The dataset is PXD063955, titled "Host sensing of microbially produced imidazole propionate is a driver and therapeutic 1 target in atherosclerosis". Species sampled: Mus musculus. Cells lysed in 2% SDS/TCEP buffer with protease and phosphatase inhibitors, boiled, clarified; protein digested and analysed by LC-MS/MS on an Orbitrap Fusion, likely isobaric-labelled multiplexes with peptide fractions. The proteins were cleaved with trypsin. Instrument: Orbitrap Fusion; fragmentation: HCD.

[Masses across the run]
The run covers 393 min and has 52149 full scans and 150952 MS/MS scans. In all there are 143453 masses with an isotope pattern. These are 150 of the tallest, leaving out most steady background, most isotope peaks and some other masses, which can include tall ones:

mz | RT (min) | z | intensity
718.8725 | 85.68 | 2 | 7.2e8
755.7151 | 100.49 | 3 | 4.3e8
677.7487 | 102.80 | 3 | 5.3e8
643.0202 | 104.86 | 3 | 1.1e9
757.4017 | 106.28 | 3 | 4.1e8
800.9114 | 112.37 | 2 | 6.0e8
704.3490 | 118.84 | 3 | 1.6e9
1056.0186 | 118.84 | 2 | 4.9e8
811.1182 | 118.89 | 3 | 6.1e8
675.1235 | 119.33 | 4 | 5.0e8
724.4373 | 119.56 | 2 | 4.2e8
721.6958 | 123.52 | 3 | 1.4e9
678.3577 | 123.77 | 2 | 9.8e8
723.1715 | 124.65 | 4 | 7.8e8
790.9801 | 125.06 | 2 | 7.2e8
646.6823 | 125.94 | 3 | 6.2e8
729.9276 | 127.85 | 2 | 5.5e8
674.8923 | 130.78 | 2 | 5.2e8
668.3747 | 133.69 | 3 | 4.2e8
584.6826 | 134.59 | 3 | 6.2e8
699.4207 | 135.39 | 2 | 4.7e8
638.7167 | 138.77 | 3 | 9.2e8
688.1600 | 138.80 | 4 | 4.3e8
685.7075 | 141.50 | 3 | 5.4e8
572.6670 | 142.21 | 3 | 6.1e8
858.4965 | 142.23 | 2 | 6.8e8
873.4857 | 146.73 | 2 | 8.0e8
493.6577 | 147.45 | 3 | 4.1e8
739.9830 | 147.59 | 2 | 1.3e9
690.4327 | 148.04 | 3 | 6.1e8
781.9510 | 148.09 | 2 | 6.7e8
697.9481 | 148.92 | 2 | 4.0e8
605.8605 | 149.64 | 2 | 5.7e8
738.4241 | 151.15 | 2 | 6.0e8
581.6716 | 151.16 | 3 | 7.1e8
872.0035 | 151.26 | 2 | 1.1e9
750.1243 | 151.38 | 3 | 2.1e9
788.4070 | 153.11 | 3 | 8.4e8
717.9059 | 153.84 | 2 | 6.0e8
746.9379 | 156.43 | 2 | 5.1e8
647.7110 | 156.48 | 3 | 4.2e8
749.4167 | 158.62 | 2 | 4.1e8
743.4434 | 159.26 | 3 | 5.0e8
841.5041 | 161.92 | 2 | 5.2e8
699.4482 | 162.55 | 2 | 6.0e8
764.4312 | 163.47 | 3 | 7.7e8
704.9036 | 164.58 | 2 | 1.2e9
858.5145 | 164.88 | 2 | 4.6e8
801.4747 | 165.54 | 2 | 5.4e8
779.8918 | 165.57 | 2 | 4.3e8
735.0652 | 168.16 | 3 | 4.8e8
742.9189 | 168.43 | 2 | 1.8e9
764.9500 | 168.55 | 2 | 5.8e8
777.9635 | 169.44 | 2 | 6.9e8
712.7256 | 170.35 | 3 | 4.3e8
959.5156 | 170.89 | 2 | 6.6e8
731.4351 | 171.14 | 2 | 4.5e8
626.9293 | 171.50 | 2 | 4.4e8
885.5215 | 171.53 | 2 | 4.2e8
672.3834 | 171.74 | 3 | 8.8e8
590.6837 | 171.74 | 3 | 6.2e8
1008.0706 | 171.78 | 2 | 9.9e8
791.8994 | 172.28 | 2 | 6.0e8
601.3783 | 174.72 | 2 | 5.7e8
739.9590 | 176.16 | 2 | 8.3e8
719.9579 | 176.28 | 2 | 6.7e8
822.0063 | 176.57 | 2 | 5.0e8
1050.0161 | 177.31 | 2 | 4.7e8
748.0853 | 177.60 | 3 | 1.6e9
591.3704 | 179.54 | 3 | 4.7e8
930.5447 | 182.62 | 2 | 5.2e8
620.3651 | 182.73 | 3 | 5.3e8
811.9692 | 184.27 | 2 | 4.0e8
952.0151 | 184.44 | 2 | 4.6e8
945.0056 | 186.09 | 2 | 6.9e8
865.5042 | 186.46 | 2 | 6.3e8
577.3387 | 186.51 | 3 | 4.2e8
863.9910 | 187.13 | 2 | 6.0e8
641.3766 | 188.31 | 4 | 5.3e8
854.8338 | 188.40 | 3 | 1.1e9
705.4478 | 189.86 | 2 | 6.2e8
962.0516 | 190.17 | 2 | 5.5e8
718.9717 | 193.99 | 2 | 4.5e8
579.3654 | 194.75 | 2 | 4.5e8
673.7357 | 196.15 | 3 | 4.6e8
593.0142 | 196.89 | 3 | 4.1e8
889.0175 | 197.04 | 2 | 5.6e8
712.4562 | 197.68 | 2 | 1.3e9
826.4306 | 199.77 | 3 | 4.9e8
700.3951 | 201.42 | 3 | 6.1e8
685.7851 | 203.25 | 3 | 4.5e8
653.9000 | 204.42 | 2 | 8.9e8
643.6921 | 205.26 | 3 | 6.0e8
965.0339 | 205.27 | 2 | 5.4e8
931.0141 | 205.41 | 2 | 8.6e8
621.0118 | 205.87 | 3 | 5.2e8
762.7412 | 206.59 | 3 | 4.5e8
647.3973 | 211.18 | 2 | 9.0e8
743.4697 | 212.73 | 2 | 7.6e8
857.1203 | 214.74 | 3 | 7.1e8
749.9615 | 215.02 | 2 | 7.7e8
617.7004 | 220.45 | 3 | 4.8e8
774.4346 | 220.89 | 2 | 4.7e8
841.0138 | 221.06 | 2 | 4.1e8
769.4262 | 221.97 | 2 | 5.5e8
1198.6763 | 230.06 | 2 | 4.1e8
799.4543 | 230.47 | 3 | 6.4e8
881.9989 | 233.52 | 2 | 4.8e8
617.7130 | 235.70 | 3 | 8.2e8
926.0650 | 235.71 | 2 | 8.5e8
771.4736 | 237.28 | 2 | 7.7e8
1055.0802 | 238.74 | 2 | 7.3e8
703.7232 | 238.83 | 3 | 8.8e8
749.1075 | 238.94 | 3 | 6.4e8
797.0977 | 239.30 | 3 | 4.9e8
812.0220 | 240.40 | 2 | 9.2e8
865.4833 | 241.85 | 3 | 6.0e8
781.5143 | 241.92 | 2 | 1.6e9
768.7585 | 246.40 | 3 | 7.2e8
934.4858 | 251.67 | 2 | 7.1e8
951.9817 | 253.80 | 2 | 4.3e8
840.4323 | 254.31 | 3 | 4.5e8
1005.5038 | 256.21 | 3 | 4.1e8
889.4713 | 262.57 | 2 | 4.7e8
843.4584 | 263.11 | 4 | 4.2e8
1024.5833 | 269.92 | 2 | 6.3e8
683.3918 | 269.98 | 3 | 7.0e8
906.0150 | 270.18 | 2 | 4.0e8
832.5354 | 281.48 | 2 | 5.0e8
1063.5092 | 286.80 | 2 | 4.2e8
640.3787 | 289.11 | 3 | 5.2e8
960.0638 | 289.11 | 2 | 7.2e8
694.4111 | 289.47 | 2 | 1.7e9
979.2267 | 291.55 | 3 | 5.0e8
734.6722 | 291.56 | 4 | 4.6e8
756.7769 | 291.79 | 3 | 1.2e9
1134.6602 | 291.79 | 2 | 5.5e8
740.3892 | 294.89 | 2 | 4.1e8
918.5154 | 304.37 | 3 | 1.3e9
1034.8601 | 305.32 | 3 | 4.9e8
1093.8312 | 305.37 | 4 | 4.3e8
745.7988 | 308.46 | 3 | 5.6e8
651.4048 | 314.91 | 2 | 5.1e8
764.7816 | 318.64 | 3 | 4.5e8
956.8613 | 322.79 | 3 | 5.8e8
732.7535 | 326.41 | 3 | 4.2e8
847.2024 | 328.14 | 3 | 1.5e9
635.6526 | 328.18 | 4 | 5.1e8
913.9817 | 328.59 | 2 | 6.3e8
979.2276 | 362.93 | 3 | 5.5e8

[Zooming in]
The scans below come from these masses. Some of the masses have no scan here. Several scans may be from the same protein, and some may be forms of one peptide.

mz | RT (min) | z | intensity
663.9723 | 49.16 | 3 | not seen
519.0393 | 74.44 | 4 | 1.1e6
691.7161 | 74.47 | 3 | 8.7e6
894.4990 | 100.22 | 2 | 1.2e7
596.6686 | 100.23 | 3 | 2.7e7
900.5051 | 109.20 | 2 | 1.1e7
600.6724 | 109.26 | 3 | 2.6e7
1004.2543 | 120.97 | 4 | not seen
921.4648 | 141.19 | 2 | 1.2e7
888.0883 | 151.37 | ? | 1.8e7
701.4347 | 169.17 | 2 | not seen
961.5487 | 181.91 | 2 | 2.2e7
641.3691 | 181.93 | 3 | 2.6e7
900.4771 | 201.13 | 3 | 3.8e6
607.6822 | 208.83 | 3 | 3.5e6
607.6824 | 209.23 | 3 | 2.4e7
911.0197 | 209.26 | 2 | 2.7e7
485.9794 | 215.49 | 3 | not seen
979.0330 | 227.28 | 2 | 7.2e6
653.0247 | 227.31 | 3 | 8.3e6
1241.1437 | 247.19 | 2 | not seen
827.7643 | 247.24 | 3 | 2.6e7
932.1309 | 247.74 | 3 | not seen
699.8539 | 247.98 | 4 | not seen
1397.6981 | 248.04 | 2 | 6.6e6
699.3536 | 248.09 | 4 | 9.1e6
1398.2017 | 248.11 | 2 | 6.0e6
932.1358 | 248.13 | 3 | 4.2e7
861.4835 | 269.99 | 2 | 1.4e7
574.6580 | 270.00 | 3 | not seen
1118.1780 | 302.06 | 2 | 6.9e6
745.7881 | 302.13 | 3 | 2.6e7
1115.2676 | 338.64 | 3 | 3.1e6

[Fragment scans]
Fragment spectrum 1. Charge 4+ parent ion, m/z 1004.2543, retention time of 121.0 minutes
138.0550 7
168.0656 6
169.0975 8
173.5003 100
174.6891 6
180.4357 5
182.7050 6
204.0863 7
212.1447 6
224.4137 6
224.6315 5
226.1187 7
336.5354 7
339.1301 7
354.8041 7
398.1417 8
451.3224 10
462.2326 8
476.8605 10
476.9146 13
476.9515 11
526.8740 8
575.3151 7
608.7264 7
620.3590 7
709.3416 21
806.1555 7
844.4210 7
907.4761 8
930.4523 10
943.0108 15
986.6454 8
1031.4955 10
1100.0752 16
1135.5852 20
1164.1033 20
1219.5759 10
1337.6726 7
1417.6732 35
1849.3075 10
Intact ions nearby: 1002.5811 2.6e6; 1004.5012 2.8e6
Match: [+304.2071]-SEVTGETSLEK[+304.2071]N[+0.9840]GQEAGPATPTSTTSHMLASER isolated at M+1
Confidence: high, 90%
Marked peaks: y4 = 462.23, y5 = 575.32, y8 = 930.45, y9 = 1031.50, y11 = 1219.58, y13 = 1417.67, y13²⁺ = 709.34, b3 = 620.36, b6 = 907.48, b10 = 1337.67, b12²⁺ = 943.01, b15²⁺ = 1100.08, b16²⁺ = 1135.59, b17²⁺ = 1164.10, internal-PA = 169.10, internal-AGP = 226.12

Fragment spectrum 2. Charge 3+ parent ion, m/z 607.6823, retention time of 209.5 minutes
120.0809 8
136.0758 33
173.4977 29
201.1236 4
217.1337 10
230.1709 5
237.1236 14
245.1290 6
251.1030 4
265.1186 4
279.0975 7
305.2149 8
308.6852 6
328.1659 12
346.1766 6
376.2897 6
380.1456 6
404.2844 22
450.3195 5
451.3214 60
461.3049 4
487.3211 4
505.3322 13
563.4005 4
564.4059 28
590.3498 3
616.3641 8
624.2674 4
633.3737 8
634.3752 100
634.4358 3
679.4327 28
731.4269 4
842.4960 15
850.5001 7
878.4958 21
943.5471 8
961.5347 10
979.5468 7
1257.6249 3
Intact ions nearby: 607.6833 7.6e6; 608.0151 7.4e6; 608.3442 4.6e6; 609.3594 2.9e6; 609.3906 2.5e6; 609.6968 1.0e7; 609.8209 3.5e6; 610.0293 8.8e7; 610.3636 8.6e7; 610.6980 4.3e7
Match: [+304.2071]-VTEPFTYDLK[+304.2071]
Confidence: very high, 99%
Marked peaks: y1 = 451.32, y2 = 564.41, y3 = 679.43, y4 = 842.50, y5 = 943.55, b1 = 404.28, b2 = 505.33, b3 = 634.38, b4 = 731.43, b5 = 878.50, b6 = 979.55, b8 = 1257.62, b2-H2O = 487.32, b3-H2O = 616.36, b6-H2O = 961.53, a1 = 376.29, a5 = 850.50, internal-PF-CO = 217.13, internal-TY-CO = 237.12, internal-PF = 245.13, internal-YD-CO = 251.10, internal-TY = 265.12, internal-YD = 279.10, internal-PFT-H2O = 328.17, internal-PFT = 346.18, internal-TYD = 380.15, internal-PFTYD = 624.27, immonium F = 120.08, immonium Y = 136.08, whole tag = 305.21

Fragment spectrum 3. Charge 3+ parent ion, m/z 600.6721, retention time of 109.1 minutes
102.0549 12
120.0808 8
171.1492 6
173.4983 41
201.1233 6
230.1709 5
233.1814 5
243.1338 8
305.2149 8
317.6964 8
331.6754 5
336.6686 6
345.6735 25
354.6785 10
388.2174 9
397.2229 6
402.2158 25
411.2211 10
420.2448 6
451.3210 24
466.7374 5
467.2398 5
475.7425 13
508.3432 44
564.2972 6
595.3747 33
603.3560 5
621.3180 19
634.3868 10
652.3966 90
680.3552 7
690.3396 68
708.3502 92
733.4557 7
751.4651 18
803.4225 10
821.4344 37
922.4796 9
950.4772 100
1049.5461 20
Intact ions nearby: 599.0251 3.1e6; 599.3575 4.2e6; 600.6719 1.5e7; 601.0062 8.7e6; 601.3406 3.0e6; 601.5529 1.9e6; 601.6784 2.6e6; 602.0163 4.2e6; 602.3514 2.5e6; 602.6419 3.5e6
Match: [+304.2071]-DGSGSIEVVGSGK[+304.2071]
Confidence: very high, 99%
Marked peaks: y1 = 451.32, y2 = 508.34, y3 = 595.37, y4 = 652.40, y5 = 751.47, b1 = 420.24, b3 = 564.30, b4 = 621.32, b5 = 708.35, b6 = 821.43, b7 = 950.48, b8 = 1049.55, y4-H2O = 634.39, y4-H2O²⁺ = 317.70, y5-H2O = 733.46, b5-H2O = 690.34, b6-H2O = 803.42, a5 = 680.36, a7 = 922.48, internal-SI = 201.12, internal-IE = 243.13, immonium E = 102.05, whole tag = 305.21

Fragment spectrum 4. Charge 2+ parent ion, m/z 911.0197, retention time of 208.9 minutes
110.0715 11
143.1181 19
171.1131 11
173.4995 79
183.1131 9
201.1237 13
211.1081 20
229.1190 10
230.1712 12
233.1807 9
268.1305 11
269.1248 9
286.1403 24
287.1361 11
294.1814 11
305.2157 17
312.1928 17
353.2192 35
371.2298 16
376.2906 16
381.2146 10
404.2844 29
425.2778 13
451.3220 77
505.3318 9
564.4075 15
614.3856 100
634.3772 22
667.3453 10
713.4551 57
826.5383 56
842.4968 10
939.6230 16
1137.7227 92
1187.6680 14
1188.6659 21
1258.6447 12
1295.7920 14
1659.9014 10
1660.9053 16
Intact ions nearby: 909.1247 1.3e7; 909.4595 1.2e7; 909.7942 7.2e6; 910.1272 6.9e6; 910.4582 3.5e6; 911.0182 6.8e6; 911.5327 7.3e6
Same neutral mass as scan 2, in a different charge state. Shared peaks include that scan's b1, b2, b3, y1, y2 and y4.
Match: [+304.2071]-VTEPFTYDLK[+304.2071]
Confidence: very high, 99%
Marked peaks: y1 = 451.32, y2 = 564.41, y4 = 842.50, y7 = 1187.67, b1 = 404.28, b2 = 505.33, b3 = 634.38, a1 = 376.29, whole tag = 305.22, y7 13C = 1188.67

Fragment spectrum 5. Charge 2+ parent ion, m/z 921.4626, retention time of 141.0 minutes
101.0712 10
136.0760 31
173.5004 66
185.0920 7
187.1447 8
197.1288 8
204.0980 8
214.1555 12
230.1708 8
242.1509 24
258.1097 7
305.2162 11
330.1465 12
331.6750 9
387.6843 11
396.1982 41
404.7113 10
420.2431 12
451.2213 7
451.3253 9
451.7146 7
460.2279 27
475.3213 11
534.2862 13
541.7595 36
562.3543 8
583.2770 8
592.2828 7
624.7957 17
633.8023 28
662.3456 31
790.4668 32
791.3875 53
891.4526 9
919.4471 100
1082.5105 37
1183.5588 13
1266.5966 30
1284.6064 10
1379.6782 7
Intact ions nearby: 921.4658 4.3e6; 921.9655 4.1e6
Match: [+304.2071]-DNQEQYTTIQIAN
Confidence: very high, 99%
Marked peaks: y2 = 204.10, b1 = 420.24, b2 = 534.29, b3 = 662.35, b4 = 791.39, b5 = 919.45, b6 = 1082.51, b7 = 1183.56, b8 = 1284.61, b8-H2O = 1266.60, b9-H2O = 1379.68, a5 = 891.45, internal-IQ-CO = 214.16, internal-IQ = 242.15, internal-QE = 258.11, immonium Q = 101.07, immonium Y = 136.08, whole tag = 305.22

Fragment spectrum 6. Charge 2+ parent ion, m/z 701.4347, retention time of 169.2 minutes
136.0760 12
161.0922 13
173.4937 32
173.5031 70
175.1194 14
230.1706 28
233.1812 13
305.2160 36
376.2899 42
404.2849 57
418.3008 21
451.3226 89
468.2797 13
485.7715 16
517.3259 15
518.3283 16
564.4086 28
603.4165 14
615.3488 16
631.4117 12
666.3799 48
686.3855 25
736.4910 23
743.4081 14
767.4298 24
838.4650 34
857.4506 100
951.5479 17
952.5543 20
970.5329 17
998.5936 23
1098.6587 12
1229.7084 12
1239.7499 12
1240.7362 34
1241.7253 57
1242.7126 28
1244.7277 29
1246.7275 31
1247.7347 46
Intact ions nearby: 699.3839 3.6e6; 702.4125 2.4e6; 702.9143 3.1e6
Match: [+304.2071]-VFDTALK[+304.2071]
Confidence: very high, 99%
Marked peaks: y1 = 451.32, y2 = 564.41, y4 = 736.49, y6 = 998.59, b1 = 404.28, b3 = 666.38, b4 = 767.43, b5 = 838.47, b6 = 951.55, a1 = 376.29, whole tag = 305.22, b6 13C = 952.55

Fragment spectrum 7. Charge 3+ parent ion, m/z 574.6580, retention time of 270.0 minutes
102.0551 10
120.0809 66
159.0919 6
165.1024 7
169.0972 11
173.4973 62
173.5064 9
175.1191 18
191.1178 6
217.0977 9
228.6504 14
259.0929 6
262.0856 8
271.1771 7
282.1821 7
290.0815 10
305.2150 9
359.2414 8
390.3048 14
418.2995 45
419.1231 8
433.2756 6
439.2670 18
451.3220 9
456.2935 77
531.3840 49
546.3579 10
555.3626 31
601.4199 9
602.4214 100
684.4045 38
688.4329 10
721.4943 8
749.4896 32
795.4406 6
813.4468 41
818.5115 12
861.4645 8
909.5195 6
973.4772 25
Match: [+304.2071]-LIAFC[+57.0215]EEVPALR
Confidence: very high, 99%
Marked peaks: y1 = 175.12, y3 = 359.24, y4 = 456.29, y4²⁺ = 228.65, y5 = 555.36, y6 = 684.40, y7 = 813.45, y8 = 973.48, b1 = 418.30, b2 = 531.38, b3 = 602.42, b4 = 749.49, b5 = 909.52, y2-NH3 = 271.18, y4-NH3 = 439.27, y7-H2O = 795.44, a1 = 390.30, a4 = 721.49, internal-PA = 169.10, internal-EE = 259.09, internal-C[+57.0215]E-CO = 262.09, internal-PAL = 282.18, internal-C[+57.0215]E = 290.08, internal-C[+57.0215]EE = 419.12, immonium E = 102.06, immonium F = 120.08, whole tag = 305.22

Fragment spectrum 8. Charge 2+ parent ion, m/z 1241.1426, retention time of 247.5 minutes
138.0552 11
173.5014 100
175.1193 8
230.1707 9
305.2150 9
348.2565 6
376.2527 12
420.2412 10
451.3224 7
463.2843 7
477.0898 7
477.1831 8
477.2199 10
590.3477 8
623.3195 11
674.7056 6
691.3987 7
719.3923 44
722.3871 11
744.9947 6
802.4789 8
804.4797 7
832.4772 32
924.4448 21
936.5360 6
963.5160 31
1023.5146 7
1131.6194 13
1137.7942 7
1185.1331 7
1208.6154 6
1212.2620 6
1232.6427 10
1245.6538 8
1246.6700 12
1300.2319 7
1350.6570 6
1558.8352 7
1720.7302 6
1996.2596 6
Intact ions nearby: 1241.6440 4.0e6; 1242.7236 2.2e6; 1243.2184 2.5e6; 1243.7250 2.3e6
Match: [+304.2071]-ASC[+57.0215]VSDVNVNPTMVISNTLR
Confidence: very high, 99%
Marked peaks: y1 = 175.12, y7 = 802.48, y10 = 1131.62, y11 = 1245.65, b1 = 376.25, b2 = 463.28, b3 = 623.32, b4 = 722.39, b6 = 924.44, b7 = 1023.51, b10 = 1350.66, a1 = 348.26, p-NH3²⁺ = 1232.64, whole tag = 305.22

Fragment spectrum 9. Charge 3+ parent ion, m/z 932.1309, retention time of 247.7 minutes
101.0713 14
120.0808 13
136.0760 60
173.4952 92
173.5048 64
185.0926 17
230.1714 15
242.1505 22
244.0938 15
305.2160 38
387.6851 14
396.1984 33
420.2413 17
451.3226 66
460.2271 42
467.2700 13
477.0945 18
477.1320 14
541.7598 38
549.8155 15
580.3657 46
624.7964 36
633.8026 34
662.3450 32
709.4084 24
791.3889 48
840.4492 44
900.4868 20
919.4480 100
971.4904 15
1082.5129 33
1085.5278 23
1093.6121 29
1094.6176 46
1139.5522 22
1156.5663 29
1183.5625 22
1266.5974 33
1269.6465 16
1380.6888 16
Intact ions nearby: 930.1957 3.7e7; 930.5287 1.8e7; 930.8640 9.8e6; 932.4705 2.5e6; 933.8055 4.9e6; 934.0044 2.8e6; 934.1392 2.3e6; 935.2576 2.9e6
Compared with scan 5, the neutral mass is about 952.46 Da heavier. Shared peaks include scan 5's b1, b3, b4, b5, b6 and b7. Moved by the same mass: that scan's y2 to 1156.57 (y7 here).
Match: [+304.2071]-DNQEQYTTIQIANMMEEK[+304.2071]
Confidence: high, 90%
Marked peaks: y1 = 451.32, y2 = 580.37, y3 = 709.41, y4 = 840.45, y5 = 971.49, y6 = 1085.53, y7 = 1156.57, y8 = 1269.65, b1 = 420.24, b3 = 662.35, b4 = 791.39, b5 = 919.45, b6 = 1082.51, b7 = 1183.56, y7-NH3 = 1139.55, y9-NH3 = 1380.69, b8-H2O = 1266.60, internal-IQ = 242.15, immonium Q = 101.07, immonium Y = 136.08, whole tag = 305.22

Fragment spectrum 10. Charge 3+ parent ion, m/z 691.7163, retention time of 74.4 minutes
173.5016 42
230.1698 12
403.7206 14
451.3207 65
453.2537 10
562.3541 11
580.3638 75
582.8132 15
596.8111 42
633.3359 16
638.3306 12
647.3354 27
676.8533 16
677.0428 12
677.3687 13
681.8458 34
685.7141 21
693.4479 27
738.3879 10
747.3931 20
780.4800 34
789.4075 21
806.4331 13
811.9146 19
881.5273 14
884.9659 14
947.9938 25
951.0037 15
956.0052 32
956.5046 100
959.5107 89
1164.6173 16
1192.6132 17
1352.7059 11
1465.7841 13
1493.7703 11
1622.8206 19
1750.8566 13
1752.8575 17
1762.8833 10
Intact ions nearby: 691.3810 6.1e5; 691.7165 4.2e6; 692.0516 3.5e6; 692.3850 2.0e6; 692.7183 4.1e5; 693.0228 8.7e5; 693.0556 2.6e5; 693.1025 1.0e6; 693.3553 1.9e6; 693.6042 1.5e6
Match: [+304.2071]-ERSEVTGETSLEK[+304.2071]
Confidence: very high, 99%
Marked peaks: y1 = 451.32, y2 = 580.36, y3 = 693.45, y4 = 780.48, y5 = 881.53, b4 = 806.43, b4²⁺ = 403.72, b5²⁺ = 453.25, b8 = 1192.61, b8²⁺ = 596.81, b9²⁺ = 647.34, b11 = 1493.77, b11²⁺ = 747.39, b12 = 1622.82, b12²⁺ = 811.91, y2-H2O = 562.35, y11-H2O = 1465.78, b4-NH3 = 789.41, b9-H2O²⁺ = 638.33, b10-H2O²⁺ = 681.85, b11-H2O²⁺ = 738.39, a8 = 1164.62, p-H2O³⁺ = 685.71

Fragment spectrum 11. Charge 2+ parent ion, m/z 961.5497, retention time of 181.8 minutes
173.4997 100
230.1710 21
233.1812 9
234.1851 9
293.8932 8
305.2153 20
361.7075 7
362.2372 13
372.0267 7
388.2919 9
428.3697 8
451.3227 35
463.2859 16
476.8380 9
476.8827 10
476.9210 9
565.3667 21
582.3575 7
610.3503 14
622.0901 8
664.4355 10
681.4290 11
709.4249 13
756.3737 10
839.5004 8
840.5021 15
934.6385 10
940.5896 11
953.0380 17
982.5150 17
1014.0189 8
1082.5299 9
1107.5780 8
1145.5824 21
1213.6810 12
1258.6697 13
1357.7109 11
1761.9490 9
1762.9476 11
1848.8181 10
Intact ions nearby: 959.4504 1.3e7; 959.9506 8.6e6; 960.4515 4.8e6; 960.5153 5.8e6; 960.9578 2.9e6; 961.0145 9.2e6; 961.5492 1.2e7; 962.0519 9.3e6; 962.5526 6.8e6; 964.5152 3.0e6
Match: [+304.2071]-GTFVSGEYLVNK[+304.2071]
Confidence: very high, 99%
Marked peaks: y1 = 451.32, y2 = 565.37, y3 = 664.44, y5 = 940.59, y8 = 1213.68, b1 = 362.24, b2 = 463.29, b3 = 610.35, b4 = 709.42, b7 = 982.52, b8 = 1145.58, b9 = 1258.67, a3 = 582.36, a4 = 681.43, p-NH3²⁺ = 953.04, whole tag = 305.22

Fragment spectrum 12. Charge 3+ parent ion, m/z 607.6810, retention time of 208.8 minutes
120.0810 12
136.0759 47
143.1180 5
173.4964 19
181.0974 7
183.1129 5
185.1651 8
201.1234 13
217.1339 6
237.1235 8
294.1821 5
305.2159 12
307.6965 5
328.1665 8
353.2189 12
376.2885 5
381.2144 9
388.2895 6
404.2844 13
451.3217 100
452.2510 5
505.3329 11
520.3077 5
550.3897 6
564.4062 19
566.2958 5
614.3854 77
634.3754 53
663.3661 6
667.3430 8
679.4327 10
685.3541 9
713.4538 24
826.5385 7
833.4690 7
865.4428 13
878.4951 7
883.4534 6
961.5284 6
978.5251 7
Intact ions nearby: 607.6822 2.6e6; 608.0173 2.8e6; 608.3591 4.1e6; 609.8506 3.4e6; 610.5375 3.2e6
The same neutral mass as scan 4, at another charge and at about the same time. Shared peaks include scan 4's b1, b2, b3, y1 and y2.
Match: [+304.2071]-VTEPFTYDLK[+304.2071]
Confidence: very high, 99%
Marked peaks: y1 = 451.32, y2 = 564.41, y3 = 679.43, b1 = 404.28, b2 = 505.33, b3 = 634.38, b5 = 878.50, b6-H2O = 961.53, a1 = 376.29, immonium F = 120.08, immonium Y = 136.08, whole tag = 305.22

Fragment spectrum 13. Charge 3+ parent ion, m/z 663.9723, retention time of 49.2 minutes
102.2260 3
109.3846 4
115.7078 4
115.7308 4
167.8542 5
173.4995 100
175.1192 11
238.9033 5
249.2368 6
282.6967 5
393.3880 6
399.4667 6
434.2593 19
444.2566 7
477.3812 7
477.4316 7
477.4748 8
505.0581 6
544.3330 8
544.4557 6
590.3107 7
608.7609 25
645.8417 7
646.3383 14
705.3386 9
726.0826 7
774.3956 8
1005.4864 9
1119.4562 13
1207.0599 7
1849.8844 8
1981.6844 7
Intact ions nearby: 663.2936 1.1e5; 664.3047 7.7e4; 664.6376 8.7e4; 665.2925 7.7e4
Match: [+304.2071]-EPDQPPC[+57.0215]C[+57.0215]EEPTAR
Confidence: high, 90%
Marked peaks: y1 = 175.12, y4 = 444.26, y9 = 1119.46, y10²⁺ = 608.76, b1 = 434.26, b3 = 646.34, b4 = 774.40

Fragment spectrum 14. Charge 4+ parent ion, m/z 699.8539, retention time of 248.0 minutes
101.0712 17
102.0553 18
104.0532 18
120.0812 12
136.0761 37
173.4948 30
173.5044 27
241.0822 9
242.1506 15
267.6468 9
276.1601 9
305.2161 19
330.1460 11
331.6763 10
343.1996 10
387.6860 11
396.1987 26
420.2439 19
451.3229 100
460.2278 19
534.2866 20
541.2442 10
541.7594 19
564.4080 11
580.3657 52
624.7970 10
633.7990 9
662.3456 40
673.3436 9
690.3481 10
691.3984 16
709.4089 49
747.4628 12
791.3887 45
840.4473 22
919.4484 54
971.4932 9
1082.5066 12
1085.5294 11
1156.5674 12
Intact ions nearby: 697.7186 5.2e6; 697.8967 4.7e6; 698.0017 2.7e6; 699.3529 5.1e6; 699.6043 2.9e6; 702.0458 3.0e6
Match: [+304.2071]-DNQEQYTTIQIANMMEEK[+304.2071] isolated at M+2
Confidence: very high, 98%
Marked peaks: y1 = 451.32, y2 = 580.37, y3 = 709.41, y4 = 840.45, y5 = 971.49, y6 = 1085.53, y7 = 1156.57, b1 = 420.24, b2 = 534.29, b3 = 662.35, b4 = 791.39, b5 = 919.45, b6 = 1082.51, y3-H2O = 691.40, y9-H2O²⁺ = 690.35, internal-IQ = 242.15, internal-TIQ = 343.20, immonium Q = 101.07, immonium E = 102.06, immonium M = 104.05, immonium Y = 136.08, whole tag = 305.22

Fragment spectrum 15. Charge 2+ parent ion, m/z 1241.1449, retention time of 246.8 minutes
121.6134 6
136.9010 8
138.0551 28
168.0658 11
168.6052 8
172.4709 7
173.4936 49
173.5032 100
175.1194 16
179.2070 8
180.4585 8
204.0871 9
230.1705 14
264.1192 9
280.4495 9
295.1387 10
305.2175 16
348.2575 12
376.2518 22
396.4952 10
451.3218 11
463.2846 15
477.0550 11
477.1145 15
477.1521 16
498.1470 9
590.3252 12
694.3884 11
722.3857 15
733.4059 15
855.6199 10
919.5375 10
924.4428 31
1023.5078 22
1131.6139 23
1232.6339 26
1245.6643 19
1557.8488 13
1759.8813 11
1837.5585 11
Same precursor as scan 8. Recurring here: that scan's b1, b2, b4, b6, b7, y1, y10 and y11.
Match: [+304.2071]-ASC[+57.0215]VSDVNVNPTMVISNTLR
Confidence: high, 90%
Marked peaks: y1 = 175.12, y5 = 590.33, y10 = 1131.61, y11 = 1245.66, y14 = 1557.85, y16 = 1759.88, b1 = 376.25, b2 = 463.28, b4 = 722.39, b6 = 924.44, b7 = 1023.51, a1 = 348.26, a4 = 694.39, p-NH3²⁺ = 1232.63, whole tag = 305.22

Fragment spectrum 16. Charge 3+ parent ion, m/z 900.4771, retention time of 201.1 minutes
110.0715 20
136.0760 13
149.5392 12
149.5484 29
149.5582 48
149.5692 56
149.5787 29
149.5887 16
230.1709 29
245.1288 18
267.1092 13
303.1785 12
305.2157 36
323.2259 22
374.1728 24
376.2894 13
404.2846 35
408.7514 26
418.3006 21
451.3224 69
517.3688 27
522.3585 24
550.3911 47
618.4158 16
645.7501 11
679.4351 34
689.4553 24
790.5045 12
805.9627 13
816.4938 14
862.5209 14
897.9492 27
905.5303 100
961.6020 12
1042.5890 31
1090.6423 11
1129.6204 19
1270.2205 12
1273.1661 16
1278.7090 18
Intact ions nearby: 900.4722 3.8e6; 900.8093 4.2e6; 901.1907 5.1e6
Match: [+304.2071]-VLTATDPFEYESPEHEVK[+304.2071]
Confidence: very high, 99%
Marked peaks: y1 = 451.32, y2 = 550.39, y3 = 679.44, y4 = 816.49, y4²⁺ = 408.75, y6 = 1042.59, y7 = 1129.62, y12²⁺ = 897.95, b1 = 404.28, b2 = 517.37, b3 = 618.42, b4 = 689.46, b5 = 790.50, b6 = 905.53, a1 = 376.29, internal-PF = 245.13, internal-EH = 267.11, internal-PFE = 374.17, immonium H = 110.07, immonium Y = 136.08, whole tag = 305.22

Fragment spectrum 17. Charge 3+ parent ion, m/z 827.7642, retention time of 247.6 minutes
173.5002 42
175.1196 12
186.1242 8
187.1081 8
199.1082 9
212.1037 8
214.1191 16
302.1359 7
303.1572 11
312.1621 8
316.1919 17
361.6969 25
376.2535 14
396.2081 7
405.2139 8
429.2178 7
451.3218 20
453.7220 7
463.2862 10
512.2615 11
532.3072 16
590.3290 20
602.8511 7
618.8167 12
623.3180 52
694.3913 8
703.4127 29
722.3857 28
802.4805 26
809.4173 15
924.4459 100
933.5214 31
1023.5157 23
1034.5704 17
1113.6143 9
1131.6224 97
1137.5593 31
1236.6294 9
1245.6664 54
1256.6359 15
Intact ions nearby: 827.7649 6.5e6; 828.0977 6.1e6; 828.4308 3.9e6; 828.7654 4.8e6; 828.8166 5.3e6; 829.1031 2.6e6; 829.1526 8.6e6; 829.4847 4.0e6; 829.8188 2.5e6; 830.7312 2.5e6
Same neutral mass as scan 8, at another charge and at about the same time. Shared peaks include scan 8's b3, b4, b6, b7, y1, y7, y10 and y11.
Match: [+304.2071]-ASC[+57.0215]VSDVNVNPTMVISNTLR
Confidence: very high, 99%
Marked peaks: y1 = 175.12, y5 = 590.33, y6 = 703.41, y7 = 802.48, y8 = 933.52, y9 = 1034.57, y10 = 1131.62, y11 = 1245.67, b1 = 376.25, b2 = 463.29, b3 = 623.32, b4 = 722.39, b5 = 809.42, b6 = 924.45, b7 = 1023.52, b8 = 1137.56, b9 = 1236.63, y3-H2O²⁺ = 186.12, y10-H2O = 1113.61, a4 = 694.39, internal-VS = 187.11, internal-PT = 199.11, internal-NP = 212.10, internal-VN = 214.12, internal-VSD = 302.14, internal-PTMV = 429.22

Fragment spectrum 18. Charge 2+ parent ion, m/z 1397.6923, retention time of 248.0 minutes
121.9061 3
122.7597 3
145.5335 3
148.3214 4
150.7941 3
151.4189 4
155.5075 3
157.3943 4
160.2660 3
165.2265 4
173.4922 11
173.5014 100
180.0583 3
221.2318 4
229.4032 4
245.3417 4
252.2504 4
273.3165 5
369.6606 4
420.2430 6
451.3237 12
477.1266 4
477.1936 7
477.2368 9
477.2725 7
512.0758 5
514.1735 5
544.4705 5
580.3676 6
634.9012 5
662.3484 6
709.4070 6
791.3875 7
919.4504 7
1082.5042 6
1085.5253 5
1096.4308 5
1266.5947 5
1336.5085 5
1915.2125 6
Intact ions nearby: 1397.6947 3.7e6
Same neutral mass as scan 9, in a different charge state and at about the same time. Recurring here: scan 9's b3, b4, b5, b6, y1, y2, y3 and y6.
Match: [+304.2071]-DNQEQYTTIQIANMMEEK[+304.2071]
Confidence: high, 90%
Marked peaks: y1 = 451.32, y2 = 580.37, y3 = 709.41, y6 = 1085.53, b1 = 420.24, b3 = 662.35, b4 = 791.39, b5 = 919.45, b6 = 1082.50, b8-H2O = 1266.59

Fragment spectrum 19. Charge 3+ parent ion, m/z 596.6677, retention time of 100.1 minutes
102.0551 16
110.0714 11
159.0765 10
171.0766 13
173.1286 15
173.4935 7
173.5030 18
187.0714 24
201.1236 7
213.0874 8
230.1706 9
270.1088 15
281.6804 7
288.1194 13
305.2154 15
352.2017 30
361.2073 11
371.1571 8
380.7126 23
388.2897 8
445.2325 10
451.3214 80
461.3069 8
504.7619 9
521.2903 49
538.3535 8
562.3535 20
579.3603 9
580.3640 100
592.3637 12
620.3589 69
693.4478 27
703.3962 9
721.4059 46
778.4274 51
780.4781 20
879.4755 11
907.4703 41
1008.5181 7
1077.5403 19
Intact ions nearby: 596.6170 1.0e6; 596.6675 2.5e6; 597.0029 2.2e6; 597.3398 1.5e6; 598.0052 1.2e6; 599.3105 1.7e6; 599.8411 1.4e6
Against scan 10, this peptide measures about 285.15 Da lighter. Shared peaks include that scan's y1, y2, y3 and y4. Moved by the same mass: scan 10's b4 to 521.29 (b2 here), b8 to 907.47 (b6 here).
Match: [+304.2071]-SEVTGETSLEK[+304.2071]
Confidence: very high, 99%
Marked peaks: y1 = 451.32, y2 = 580.36, y3 = 693.45, y4 = 780.48, b2 = 521.29, b3 = 620.36, b4 = 721.41, b5 = 778.43, b6 = 907.47, b7 = 1008.52, y2-H2O = 562.35, y2-H2O²⁺ = 281.68, b4-H2O = 703.40, b8-H2O = 1077.54, a3 = 592.36, a6 = 879.48, internal-TG = 159.08, internal-VT-CO = 173.13, internal-GE = 187.07, internal-VT = 201.12, internal-TGE-H2O = 270.11, internal-TGE = 288.12, immonium E = 102.06, whole tag = 305.22

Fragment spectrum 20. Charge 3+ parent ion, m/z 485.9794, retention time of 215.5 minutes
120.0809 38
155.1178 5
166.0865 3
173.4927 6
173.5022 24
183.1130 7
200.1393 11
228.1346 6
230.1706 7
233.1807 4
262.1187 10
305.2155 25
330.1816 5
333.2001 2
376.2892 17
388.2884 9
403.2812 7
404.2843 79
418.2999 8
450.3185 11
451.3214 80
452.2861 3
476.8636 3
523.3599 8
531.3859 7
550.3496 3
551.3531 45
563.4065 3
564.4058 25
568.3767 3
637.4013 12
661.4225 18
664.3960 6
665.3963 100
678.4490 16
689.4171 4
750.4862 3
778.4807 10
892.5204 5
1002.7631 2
Match: [+304.2071]-VFNINLK[+304.2071]
Confidence: very high, 98%
Marked peaks: y1 = 451.32, y2 = 564.41, y3 = 678.45, b1 = 404.28, b2 = 551.35, b3 = 665.40, b4 = 778.48, b5 = 892.52, y3-NH3 = 661.42, a1 = 376.29, a2 = 523.36, a3 = 637.40, a4 = 750.49, internal-NI-CO = 200.14, internal-NI = 228.13, internal-FN = 262.12, immonium F = 120.08, whole tag = 305.22

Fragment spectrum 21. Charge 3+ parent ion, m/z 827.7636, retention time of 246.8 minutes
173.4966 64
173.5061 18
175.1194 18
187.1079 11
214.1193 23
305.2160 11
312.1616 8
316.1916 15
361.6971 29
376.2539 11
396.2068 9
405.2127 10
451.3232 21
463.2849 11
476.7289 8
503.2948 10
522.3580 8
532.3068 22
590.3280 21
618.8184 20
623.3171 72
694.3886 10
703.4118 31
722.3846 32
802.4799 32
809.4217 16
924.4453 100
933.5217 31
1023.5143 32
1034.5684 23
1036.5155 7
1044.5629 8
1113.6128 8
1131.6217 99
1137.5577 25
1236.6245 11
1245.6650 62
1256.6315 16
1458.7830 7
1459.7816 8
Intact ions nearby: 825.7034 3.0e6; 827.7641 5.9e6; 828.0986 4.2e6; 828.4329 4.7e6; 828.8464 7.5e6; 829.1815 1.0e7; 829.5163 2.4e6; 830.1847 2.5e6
The same neutral mass as scan 8, at another charge. Shared peaks include that scan's b3, b4, b6, b7, y1, y7, y10 and y11.
Match: [+304.2071]-ASC[+57.0215]VSDVNVNPTMVISNTLR
Confidence: very high, 99%
Marked peaks: y1 = 175.12, y4 = 503.29, y5 = 590.33, y6 = 703.41, y7 = 802.48, y8 = 933.52, y9 = 1034.57, y10 = 1131.62, y11 = 1245.67, y13 = 1458.78, b1 = 376.25, b2 = 463.28, b3 = 623.32, b4 = 722.38, b5 = 809.42, b6 = 924.45, b7 = 1023.51, b8 = 1137.56, b9 = 1236.62, y10-H2O = 1113.61, a4 = 694.39, internal-VS = 187.11, internal-VN = 214.12, whole tag = 305.22, y13 13C = 1459.78

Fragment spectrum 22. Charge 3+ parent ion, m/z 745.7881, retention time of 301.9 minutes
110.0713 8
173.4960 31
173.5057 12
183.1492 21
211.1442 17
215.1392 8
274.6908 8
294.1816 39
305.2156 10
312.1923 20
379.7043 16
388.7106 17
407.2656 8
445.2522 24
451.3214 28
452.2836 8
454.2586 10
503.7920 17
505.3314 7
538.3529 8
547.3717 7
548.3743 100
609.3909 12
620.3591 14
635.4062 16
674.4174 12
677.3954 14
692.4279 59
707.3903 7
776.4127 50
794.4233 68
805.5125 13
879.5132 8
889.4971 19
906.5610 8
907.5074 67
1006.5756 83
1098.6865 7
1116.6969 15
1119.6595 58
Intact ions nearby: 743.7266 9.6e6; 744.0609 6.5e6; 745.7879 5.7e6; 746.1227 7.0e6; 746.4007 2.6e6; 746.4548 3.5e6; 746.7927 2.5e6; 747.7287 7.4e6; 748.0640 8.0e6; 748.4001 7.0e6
Match: [+304.2071]-SIDSSIVLPLTLGSPK[+304.2071]
Confidence: very high, 99%
Marked peaks: y1 = 451.32, y2 = 548.37, y2²⁺ = 274.69, y3 = 635.41, y4 = 692.43, y5 = 805.51, y6 = 906.56, y8 = 1116.70, b2 = 505.33, b3 = 620.36, b4 = 707.39, b5 = 794.42, b6 = 907.51, b7 = 1006.58, b8 = 1119.66, y4-H2O = 674.42, y8-H2O = 1098.69, b5-H2O = 776.41, b6-H2O = 889.50, a6 = 879.51, internal-LP-CO = 183.15, internal-LP = 211.14, internal-LT = 215.14, internal-PLT-H2O = 294.18, internal-PLT = 312.19, whole tag = 305.22

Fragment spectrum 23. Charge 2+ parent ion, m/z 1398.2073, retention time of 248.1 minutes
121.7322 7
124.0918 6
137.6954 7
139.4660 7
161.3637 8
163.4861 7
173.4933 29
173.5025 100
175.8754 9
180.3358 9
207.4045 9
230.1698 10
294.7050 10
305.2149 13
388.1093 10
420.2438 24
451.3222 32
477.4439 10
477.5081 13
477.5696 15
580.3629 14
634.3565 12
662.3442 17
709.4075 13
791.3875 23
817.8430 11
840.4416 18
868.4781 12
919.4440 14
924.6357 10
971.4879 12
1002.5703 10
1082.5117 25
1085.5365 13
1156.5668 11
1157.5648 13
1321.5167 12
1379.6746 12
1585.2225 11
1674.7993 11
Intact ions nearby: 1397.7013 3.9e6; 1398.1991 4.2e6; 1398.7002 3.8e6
Match: [+304.2071]-DNQEQYTTIQIANMMEEK[+304.2071] isolated at M+1
Confidence: very high, 98%
Marked peaks: y1 = 451.32, y2 = 580.36, y3 = 709.41, y4 = 840.44, y5 = 971.49, y6 = 1085.54, y7 = 1156.57, b1 = 420.24, b3 = 662.34, b4 = 791.39, b5 = 919.44, b6 = 1082.51, b9-H2O = 1379.67, a3 = 634.36, whole tag = 305.21, y7 13C = 1157.56

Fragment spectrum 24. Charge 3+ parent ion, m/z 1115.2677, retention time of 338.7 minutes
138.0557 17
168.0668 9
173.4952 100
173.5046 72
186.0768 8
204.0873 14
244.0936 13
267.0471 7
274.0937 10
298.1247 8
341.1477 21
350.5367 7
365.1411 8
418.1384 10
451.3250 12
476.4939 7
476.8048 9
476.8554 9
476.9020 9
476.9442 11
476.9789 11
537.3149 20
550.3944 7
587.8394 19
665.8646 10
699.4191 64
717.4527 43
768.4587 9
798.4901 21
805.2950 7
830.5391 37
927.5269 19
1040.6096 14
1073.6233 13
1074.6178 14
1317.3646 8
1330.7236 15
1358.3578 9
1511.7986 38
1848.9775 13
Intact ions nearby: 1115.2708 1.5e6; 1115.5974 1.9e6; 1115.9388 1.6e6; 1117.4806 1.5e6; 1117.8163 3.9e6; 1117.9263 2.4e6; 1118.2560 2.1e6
Match: [+304.2071]-GILEINETSSVLEAAPDQMIEVPNSIIR isolated at M+1
Confidence: high, 90%
Marked peaks: y6 = 699.42, y7 = 798.49, y8 = 927.53, y9 = 1040.61, y13 = 1511.80, b4 = 717.45, b5 = 830.54, b7 = 1073.62, b10-H2O = 1330.72, internal-PDQ = 341.15, b7 13C = 1074.62

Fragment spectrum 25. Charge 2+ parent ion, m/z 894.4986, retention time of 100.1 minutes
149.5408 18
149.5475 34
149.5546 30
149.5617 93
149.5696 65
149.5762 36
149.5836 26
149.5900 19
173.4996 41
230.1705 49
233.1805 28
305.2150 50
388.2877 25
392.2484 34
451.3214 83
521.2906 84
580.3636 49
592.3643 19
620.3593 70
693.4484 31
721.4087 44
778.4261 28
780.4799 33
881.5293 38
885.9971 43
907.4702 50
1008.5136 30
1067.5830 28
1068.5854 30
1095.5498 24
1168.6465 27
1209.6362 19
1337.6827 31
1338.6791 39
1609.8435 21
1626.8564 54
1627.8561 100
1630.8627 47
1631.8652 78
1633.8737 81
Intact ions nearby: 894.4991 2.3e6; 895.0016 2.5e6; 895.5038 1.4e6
The same neutral mass as scan 19, at another charge and at about the same time. Recurring here: that scan's b4, b5, b6, b7, y1, y2, y3 and y4.
Match: [+304.2071]-SEVTGETSLEK[+304.2071]
Confidence: very high, 99%
Marked peaks: y1 = 451.32, y2 = 580.36, y3 = 693.45, y4 = 780.48, y5 = 881.53, y7 = 1067.58, y8 = 1168.65, b1 = 392.25, b2 = 521.29, b3 = 620.36, b4 = 721.41, b5 = 778.43, b6 = 907.47, b7 = 1008.51, b8 = 1095.55, b10 = 1337.68, a3 = 592.36, p-NH3²⁺ = 886.00, whole tag = 305.22, y7 13C = 1068.59, b10 13C = 1338.68

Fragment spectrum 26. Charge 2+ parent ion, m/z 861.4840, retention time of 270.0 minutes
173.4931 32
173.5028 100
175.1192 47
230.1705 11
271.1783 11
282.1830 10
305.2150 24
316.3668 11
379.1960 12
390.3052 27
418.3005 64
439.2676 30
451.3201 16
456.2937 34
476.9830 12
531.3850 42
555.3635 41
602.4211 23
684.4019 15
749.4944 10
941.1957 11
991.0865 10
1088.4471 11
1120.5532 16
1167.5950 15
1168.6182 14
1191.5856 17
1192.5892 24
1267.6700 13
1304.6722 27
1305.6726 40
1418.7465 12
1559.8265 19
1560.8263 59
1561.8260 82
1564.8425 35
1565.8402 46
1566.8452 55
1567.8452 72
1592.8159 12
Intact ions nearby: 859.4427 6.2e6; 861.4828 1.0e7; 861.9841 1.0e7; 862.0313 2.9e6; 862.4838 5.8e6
Same neutral mass as scan 7, at another charge and at about the same time. The peaks in common include that scan's b1, b2, b3, b4, y1, y4, y5 and y6.
Match: [+304.2071]-LIAFC[+57.0215]EEVPALR
Confidence: very high, 99%
Marked peaks: y1 = 175.12, y4 = 456.29, y5 = 555.36, y6 = 684.40, y9 = 1120.55, y10 = 1191.59, y11 = 1304.67, b1 = 418.30, b2 = 531.39, b3 = 602.42, b4 = 749.49, y2-NH3 = 271.18, y4-NH3 = 439.27, a1 = 390.31, internal-PAL = 282.18, whole tag = 305.22, y10 13C = 1192.59, y11 13C = 1305.67

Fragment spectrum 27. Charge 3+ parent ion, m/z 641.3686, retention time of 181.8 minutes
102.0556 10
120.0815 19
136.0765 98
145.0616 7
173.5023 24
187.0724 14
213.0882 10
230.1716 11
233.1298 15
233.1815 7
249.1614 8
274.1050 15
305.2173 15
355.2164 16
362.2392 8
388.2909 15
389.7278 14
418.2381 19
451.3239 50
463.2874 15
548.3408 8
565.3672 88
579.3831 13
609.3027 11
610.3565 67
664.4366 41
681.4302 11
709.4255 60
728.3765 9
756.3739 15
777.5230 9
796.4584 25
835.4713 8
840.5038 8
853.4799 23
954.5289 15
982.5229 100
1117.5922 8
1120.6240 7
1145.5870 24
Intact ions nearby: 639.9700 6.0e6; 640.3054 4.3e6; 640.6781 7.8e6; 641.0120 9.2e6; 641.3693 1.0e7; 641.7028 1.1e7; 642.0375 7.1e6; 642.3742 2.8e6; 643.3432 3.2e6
The same neutral mass as scan 11, in a different charge state and at about the same time. Recurring here: that scan's b2, b3, b4, b7, b8, y1, y2 and y3.
Match: [+304.2071]-GTFVSGEYLVNK[+304.2071]
Confidence: very high, 99%
Marked peaks: y1 = 451.32, y2 = 565.37, y3 = 664.44, y4 = 777.52, b1 = 362.24, b2 = 463.29, b3 = 610.36, b4 = 709.43, b5 = 796.46, b6 = 853.48, b7 = 982.52, b8 = 1145.59, y2-NH3 = 548.34, b6-H2O = 835.47, a4 = 681.43, a7 = 954.53, a8 = 1117.59, internal-SG = 145.06, internal-GE = 187.07, internal-SGE = 274.11, immonium E = 102.06, immonium F = 120.08, immonium Y = 136.08, whole tag = 305.22

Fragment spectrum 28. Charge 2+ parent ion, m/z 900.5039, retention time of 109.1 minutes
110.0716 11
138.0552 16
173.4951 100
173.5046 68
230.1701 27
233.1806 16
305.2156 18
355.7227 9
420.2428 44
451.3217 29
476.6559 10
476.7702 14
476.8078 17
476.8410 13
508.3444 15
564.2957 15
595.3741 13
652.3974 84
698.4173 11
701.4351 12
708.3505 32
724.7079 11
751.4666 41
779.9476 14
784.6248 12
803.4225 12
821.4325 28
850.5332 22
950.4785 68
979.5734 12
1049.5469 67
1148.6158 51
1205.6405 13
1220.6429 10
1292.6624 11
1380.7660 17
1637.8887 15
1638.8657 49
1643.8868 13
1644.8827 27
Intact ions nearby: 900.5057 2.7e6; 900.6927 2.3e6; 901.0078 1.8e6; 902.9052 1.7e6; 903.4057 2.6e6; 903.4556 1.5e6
The same neutral mass as scan 3, at another charge and at about the same time. The peaks in common include scan 3's b6, b7, b8, y1, y2, y3, y4 and y5.
Match: [+304.2071]-DGSGSIEVVGSGK[+304.2071]
Confidence: very high, 99%
Marked peaks: y1 = 451.32, y2 = 508.34, y3 = 595.37, y4 = 652.40, y5 = 751.47, y6 = 850.53, y7 = 979.57, y12 = 1380.77, b1 = 420.24, b3 = 564.30, b5 = 708.35, b6 = 821.43, b7 = 950.48, b8 = 1049.55, b9 = 1148.62, b10 = 1205.64, b11 = 1292.66, b6-H2O = 803.42, whole tag = 305.22

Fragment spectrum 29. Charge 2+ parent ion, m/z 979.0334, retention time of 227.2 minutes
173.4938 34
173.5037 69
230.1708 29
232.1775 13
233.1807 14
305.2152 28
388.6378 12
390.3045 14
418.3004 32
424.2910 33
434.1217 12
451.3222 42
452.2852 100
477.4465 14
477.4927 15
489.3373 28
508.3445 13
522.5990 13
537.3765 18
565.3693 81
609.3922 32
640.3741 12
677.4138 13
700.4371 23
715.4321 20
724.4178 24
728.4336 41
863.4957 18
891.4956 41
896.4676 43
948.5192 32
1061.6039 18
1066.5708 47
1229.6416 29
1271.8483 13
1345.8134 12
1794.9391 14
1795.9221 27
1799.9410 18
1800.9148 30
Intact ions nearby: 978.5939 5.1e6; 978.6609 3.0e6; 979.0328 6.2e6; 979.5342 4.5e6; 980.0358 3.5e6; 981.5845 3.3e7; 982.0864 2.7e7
Match: [+304.2071]-FIYYGIGDDTGK[+304.2071]
Confidence: very high, 99%
Marked peaks: y1 = 451.32, y2 = 508.34, y3 = 609.39, y4 = 724.42, y6 = 896.47, y8 = 1066.57, y9 = 1229.64, b1 = 452.29, b2 = 565.37, b3 = 728.43, b4 = 891.50, b5 = 948.52, b6 = 1061.60, a1 = 424.29, a2 = 537.38, a3 = 700.44, whole tag = 305.22

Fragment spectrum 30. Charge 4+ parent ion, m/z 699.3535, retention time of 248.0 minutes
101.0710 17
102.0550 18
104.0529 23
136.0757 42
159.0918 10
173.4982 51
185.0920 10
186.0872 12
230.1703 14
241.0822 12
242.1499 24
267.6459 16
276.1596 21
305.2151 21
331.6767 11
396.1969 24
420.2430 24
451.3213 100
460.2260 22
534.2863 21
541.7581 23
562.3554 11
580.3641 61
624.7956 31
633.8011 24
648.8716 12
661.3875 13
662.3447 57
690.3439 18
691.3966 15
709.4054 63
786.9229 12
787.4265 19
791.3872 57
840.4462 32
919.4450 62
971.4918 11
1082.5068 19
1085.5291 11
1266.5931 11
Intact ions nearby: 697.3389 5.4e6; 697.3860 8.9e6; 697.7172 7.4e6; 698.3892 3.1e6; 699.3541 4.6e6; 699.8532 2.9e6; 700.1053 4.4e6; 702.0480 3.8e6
The same neutral mass as scan 9, at another charge and at about the same time. Shared peaks include scan 9's b5, b6, y1, y2, y3, y4, y5 and y6.
Match: [+304.2071]-DNQEQYTTIQIANMMEEK[+304.2071]
Confidence: very high, 99%
Marked peaks: y1 = 451.32, y2 = 580.36, y3 = 709.41, y4 = 840.45, y5 = 971.49, y6 = 1085.53, b1 = 420.24, b2 = 534.29, b3 = 662.34, b4 = 791.39, b5 = 919.45, b6 = 1082.51, y2-H2O = 562.36, y3-H2O = 691.40, b8-H2O = 1266.59, internal-AN = 186.09, internal-IQ = 242.15, immonium Q = 101.07, immonium E = 102.06, immonium M = 104.05, immonium Y = 136.08, whole tag = 305.22

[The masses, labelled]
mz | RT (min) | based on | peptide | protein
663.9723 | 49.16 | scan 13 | [+304.2071]-EPDQPPC[+57.0215]C[+57.0215]EEPTAR | Ifi204 (or a close relative)
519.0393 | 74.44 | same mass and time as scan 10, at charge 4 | [+304.2071]-ERSEVTGETSLEK[+304.2071] | Ifi204 (or a close relative)
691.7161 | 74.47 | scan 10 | [+304.2071]-ERSEVTGETSLEK[+304.2071] | Ifi204 (or a close relative)
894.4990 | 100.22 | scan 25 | [+304.2071]-SEVTGETSLEK[+304.2071] | Ifi204 (or a close relative)
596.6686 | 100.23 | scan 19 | [+304.2071]-SEVTGETSLEK[+304.2071] | Ifi204 (or a close relative)
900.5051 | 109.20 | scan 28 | [+304.2071]-DGSGSIEVVGSGK[+304.2071] | Ifi204
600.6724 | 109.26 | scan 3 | [+304.2071]-DGSGSIEVVGSGK[+304.2071] | Ifi204
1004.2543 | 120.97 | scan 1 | [+304.2071]-SEVTGETSLEK[+304.2071]N[+0.9840]GQEAGPATPTSTTSHMLASER isolated at M+1 | Ifi204 (or a close relative)
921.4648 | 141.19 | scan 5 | [+304.2071]-DNQEQYTTIQIAN | Ifi204 (or a close relative)
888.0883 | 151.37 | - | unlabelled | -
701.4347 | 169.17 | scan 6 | [+304.2071]-VFDTALK[+304.2071] | Ifi204
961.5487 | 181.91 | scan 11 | [+304.2071]-GTFVSGEYLVNK[+304.2071] | Ifi204
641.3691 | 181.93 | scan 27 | [+304.2071]-GTFVSGEYLVNK[+304.2071] | Ifi204
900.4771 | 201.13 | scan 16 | [+304.2071]-VLTATDPFEYESPEHEVK[+304.2071] | Ifi204 (or a close relative)
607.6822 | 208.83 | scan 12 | [+304.2071]-VTEPFTYDLK[+304.2071] | Ifi204
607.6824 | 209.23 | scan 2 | [+304.2071]-VTEPFTYDLK[+304.2071] | Ifi204
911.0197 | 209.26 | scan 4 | [+304.2071]-VTEPFTYDLK[+304.2071] | Ifi204
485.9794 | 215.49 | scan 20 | [+304.2071]-VFNINLK[+304.2071] | Ifi204 (or a close relative)
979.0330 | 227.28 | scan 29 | [+304.2071]-FIYYGIGDDTGK[+304.2071] | Ifi204
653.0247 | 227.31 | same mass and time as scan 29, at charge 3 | [+304.2071]-FIYYGIGDDTGK[+304.2071] | Ifi204
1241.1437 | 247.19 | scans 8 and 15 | [+304.2071]-ASC[+57.0215]VSDVNVNPTMVISNTLR | Ifi204
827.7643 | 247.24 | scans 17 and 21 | [+304.2071]-ASC[+57.0215]VSDVNVNPTMVISNTLR | Ifi204
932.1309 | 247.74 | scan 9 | [+304.2071]-DNQEQYTTIQIANMMEEK[+304.2071] | Ifi204 (or a close relative)
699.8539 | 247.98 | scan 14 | [+304.2071]-DNQEQYTTIQIANMMEEK[+304.2071] isolated at M+2 | Ifi204 (or a close relative)
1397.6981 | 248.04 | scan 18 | [+304.2071]-DNQEQYTTIQIANMMEEK[+304.2071] | Ifi204 (or a close relative)
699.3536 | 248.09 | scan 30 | [+304.2071]-DNQEQYTTIQIANMMEEK[+304.2071] | Ifi204 (or a close relative)
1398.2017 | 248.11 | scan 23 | [+304.2071]-DNQEQYTTIQIANMMEEK[+304.2071] isolated at M+1 | Ifi204 (or a close relative)
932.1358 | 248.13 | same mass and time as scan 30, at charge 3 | [+304.2071]-DNQEQYTTIQIANMMEEK[+304.2071] | Ifi204 (or a close relative)
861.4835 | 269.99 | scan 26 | [+304.2071]-LIAFC[+57.0215]EEVPALR | Ifi204
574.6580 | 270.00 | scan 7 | [+304.2071]-LIAFC[+57.0215]EEVPALR | Ifi204
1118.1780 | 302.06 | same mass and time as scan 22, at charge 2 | [+304.2071]-SIDSSIVLPLTLGSPK[+304.2071] | Atp13a1
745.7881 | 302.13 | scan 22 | [+304.2071]-SIDSSIVLPLTLGSPK[+304.2071] | Atp13a1
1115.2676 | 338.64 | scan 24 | [+304.2071]-GILEINETSSVLEAAPDQMIEVPNSIIR isolated at M+1 | Ifi204

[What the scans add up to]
- Scans 1, 2, 3, 4, 5, 6, 7, 8, 9, 10, 11, 12, 13, 14, 15, 16, 17, 18, 19, 20, 21, 23, 24, 25, 26, 27, 28, 29 and 30: 16 peptides of Interferon-activable protein 204 (Ifi204, P0DOV2). These scans cover residues 38-55, 65-76, 85-119, 174-187, 233-250, 268-274, 293-320, 362-374, 440-449, 470-476, 502-521, 539-550 and 557-568 of its 619 residues. 8 of the peptides could also come from a close relative.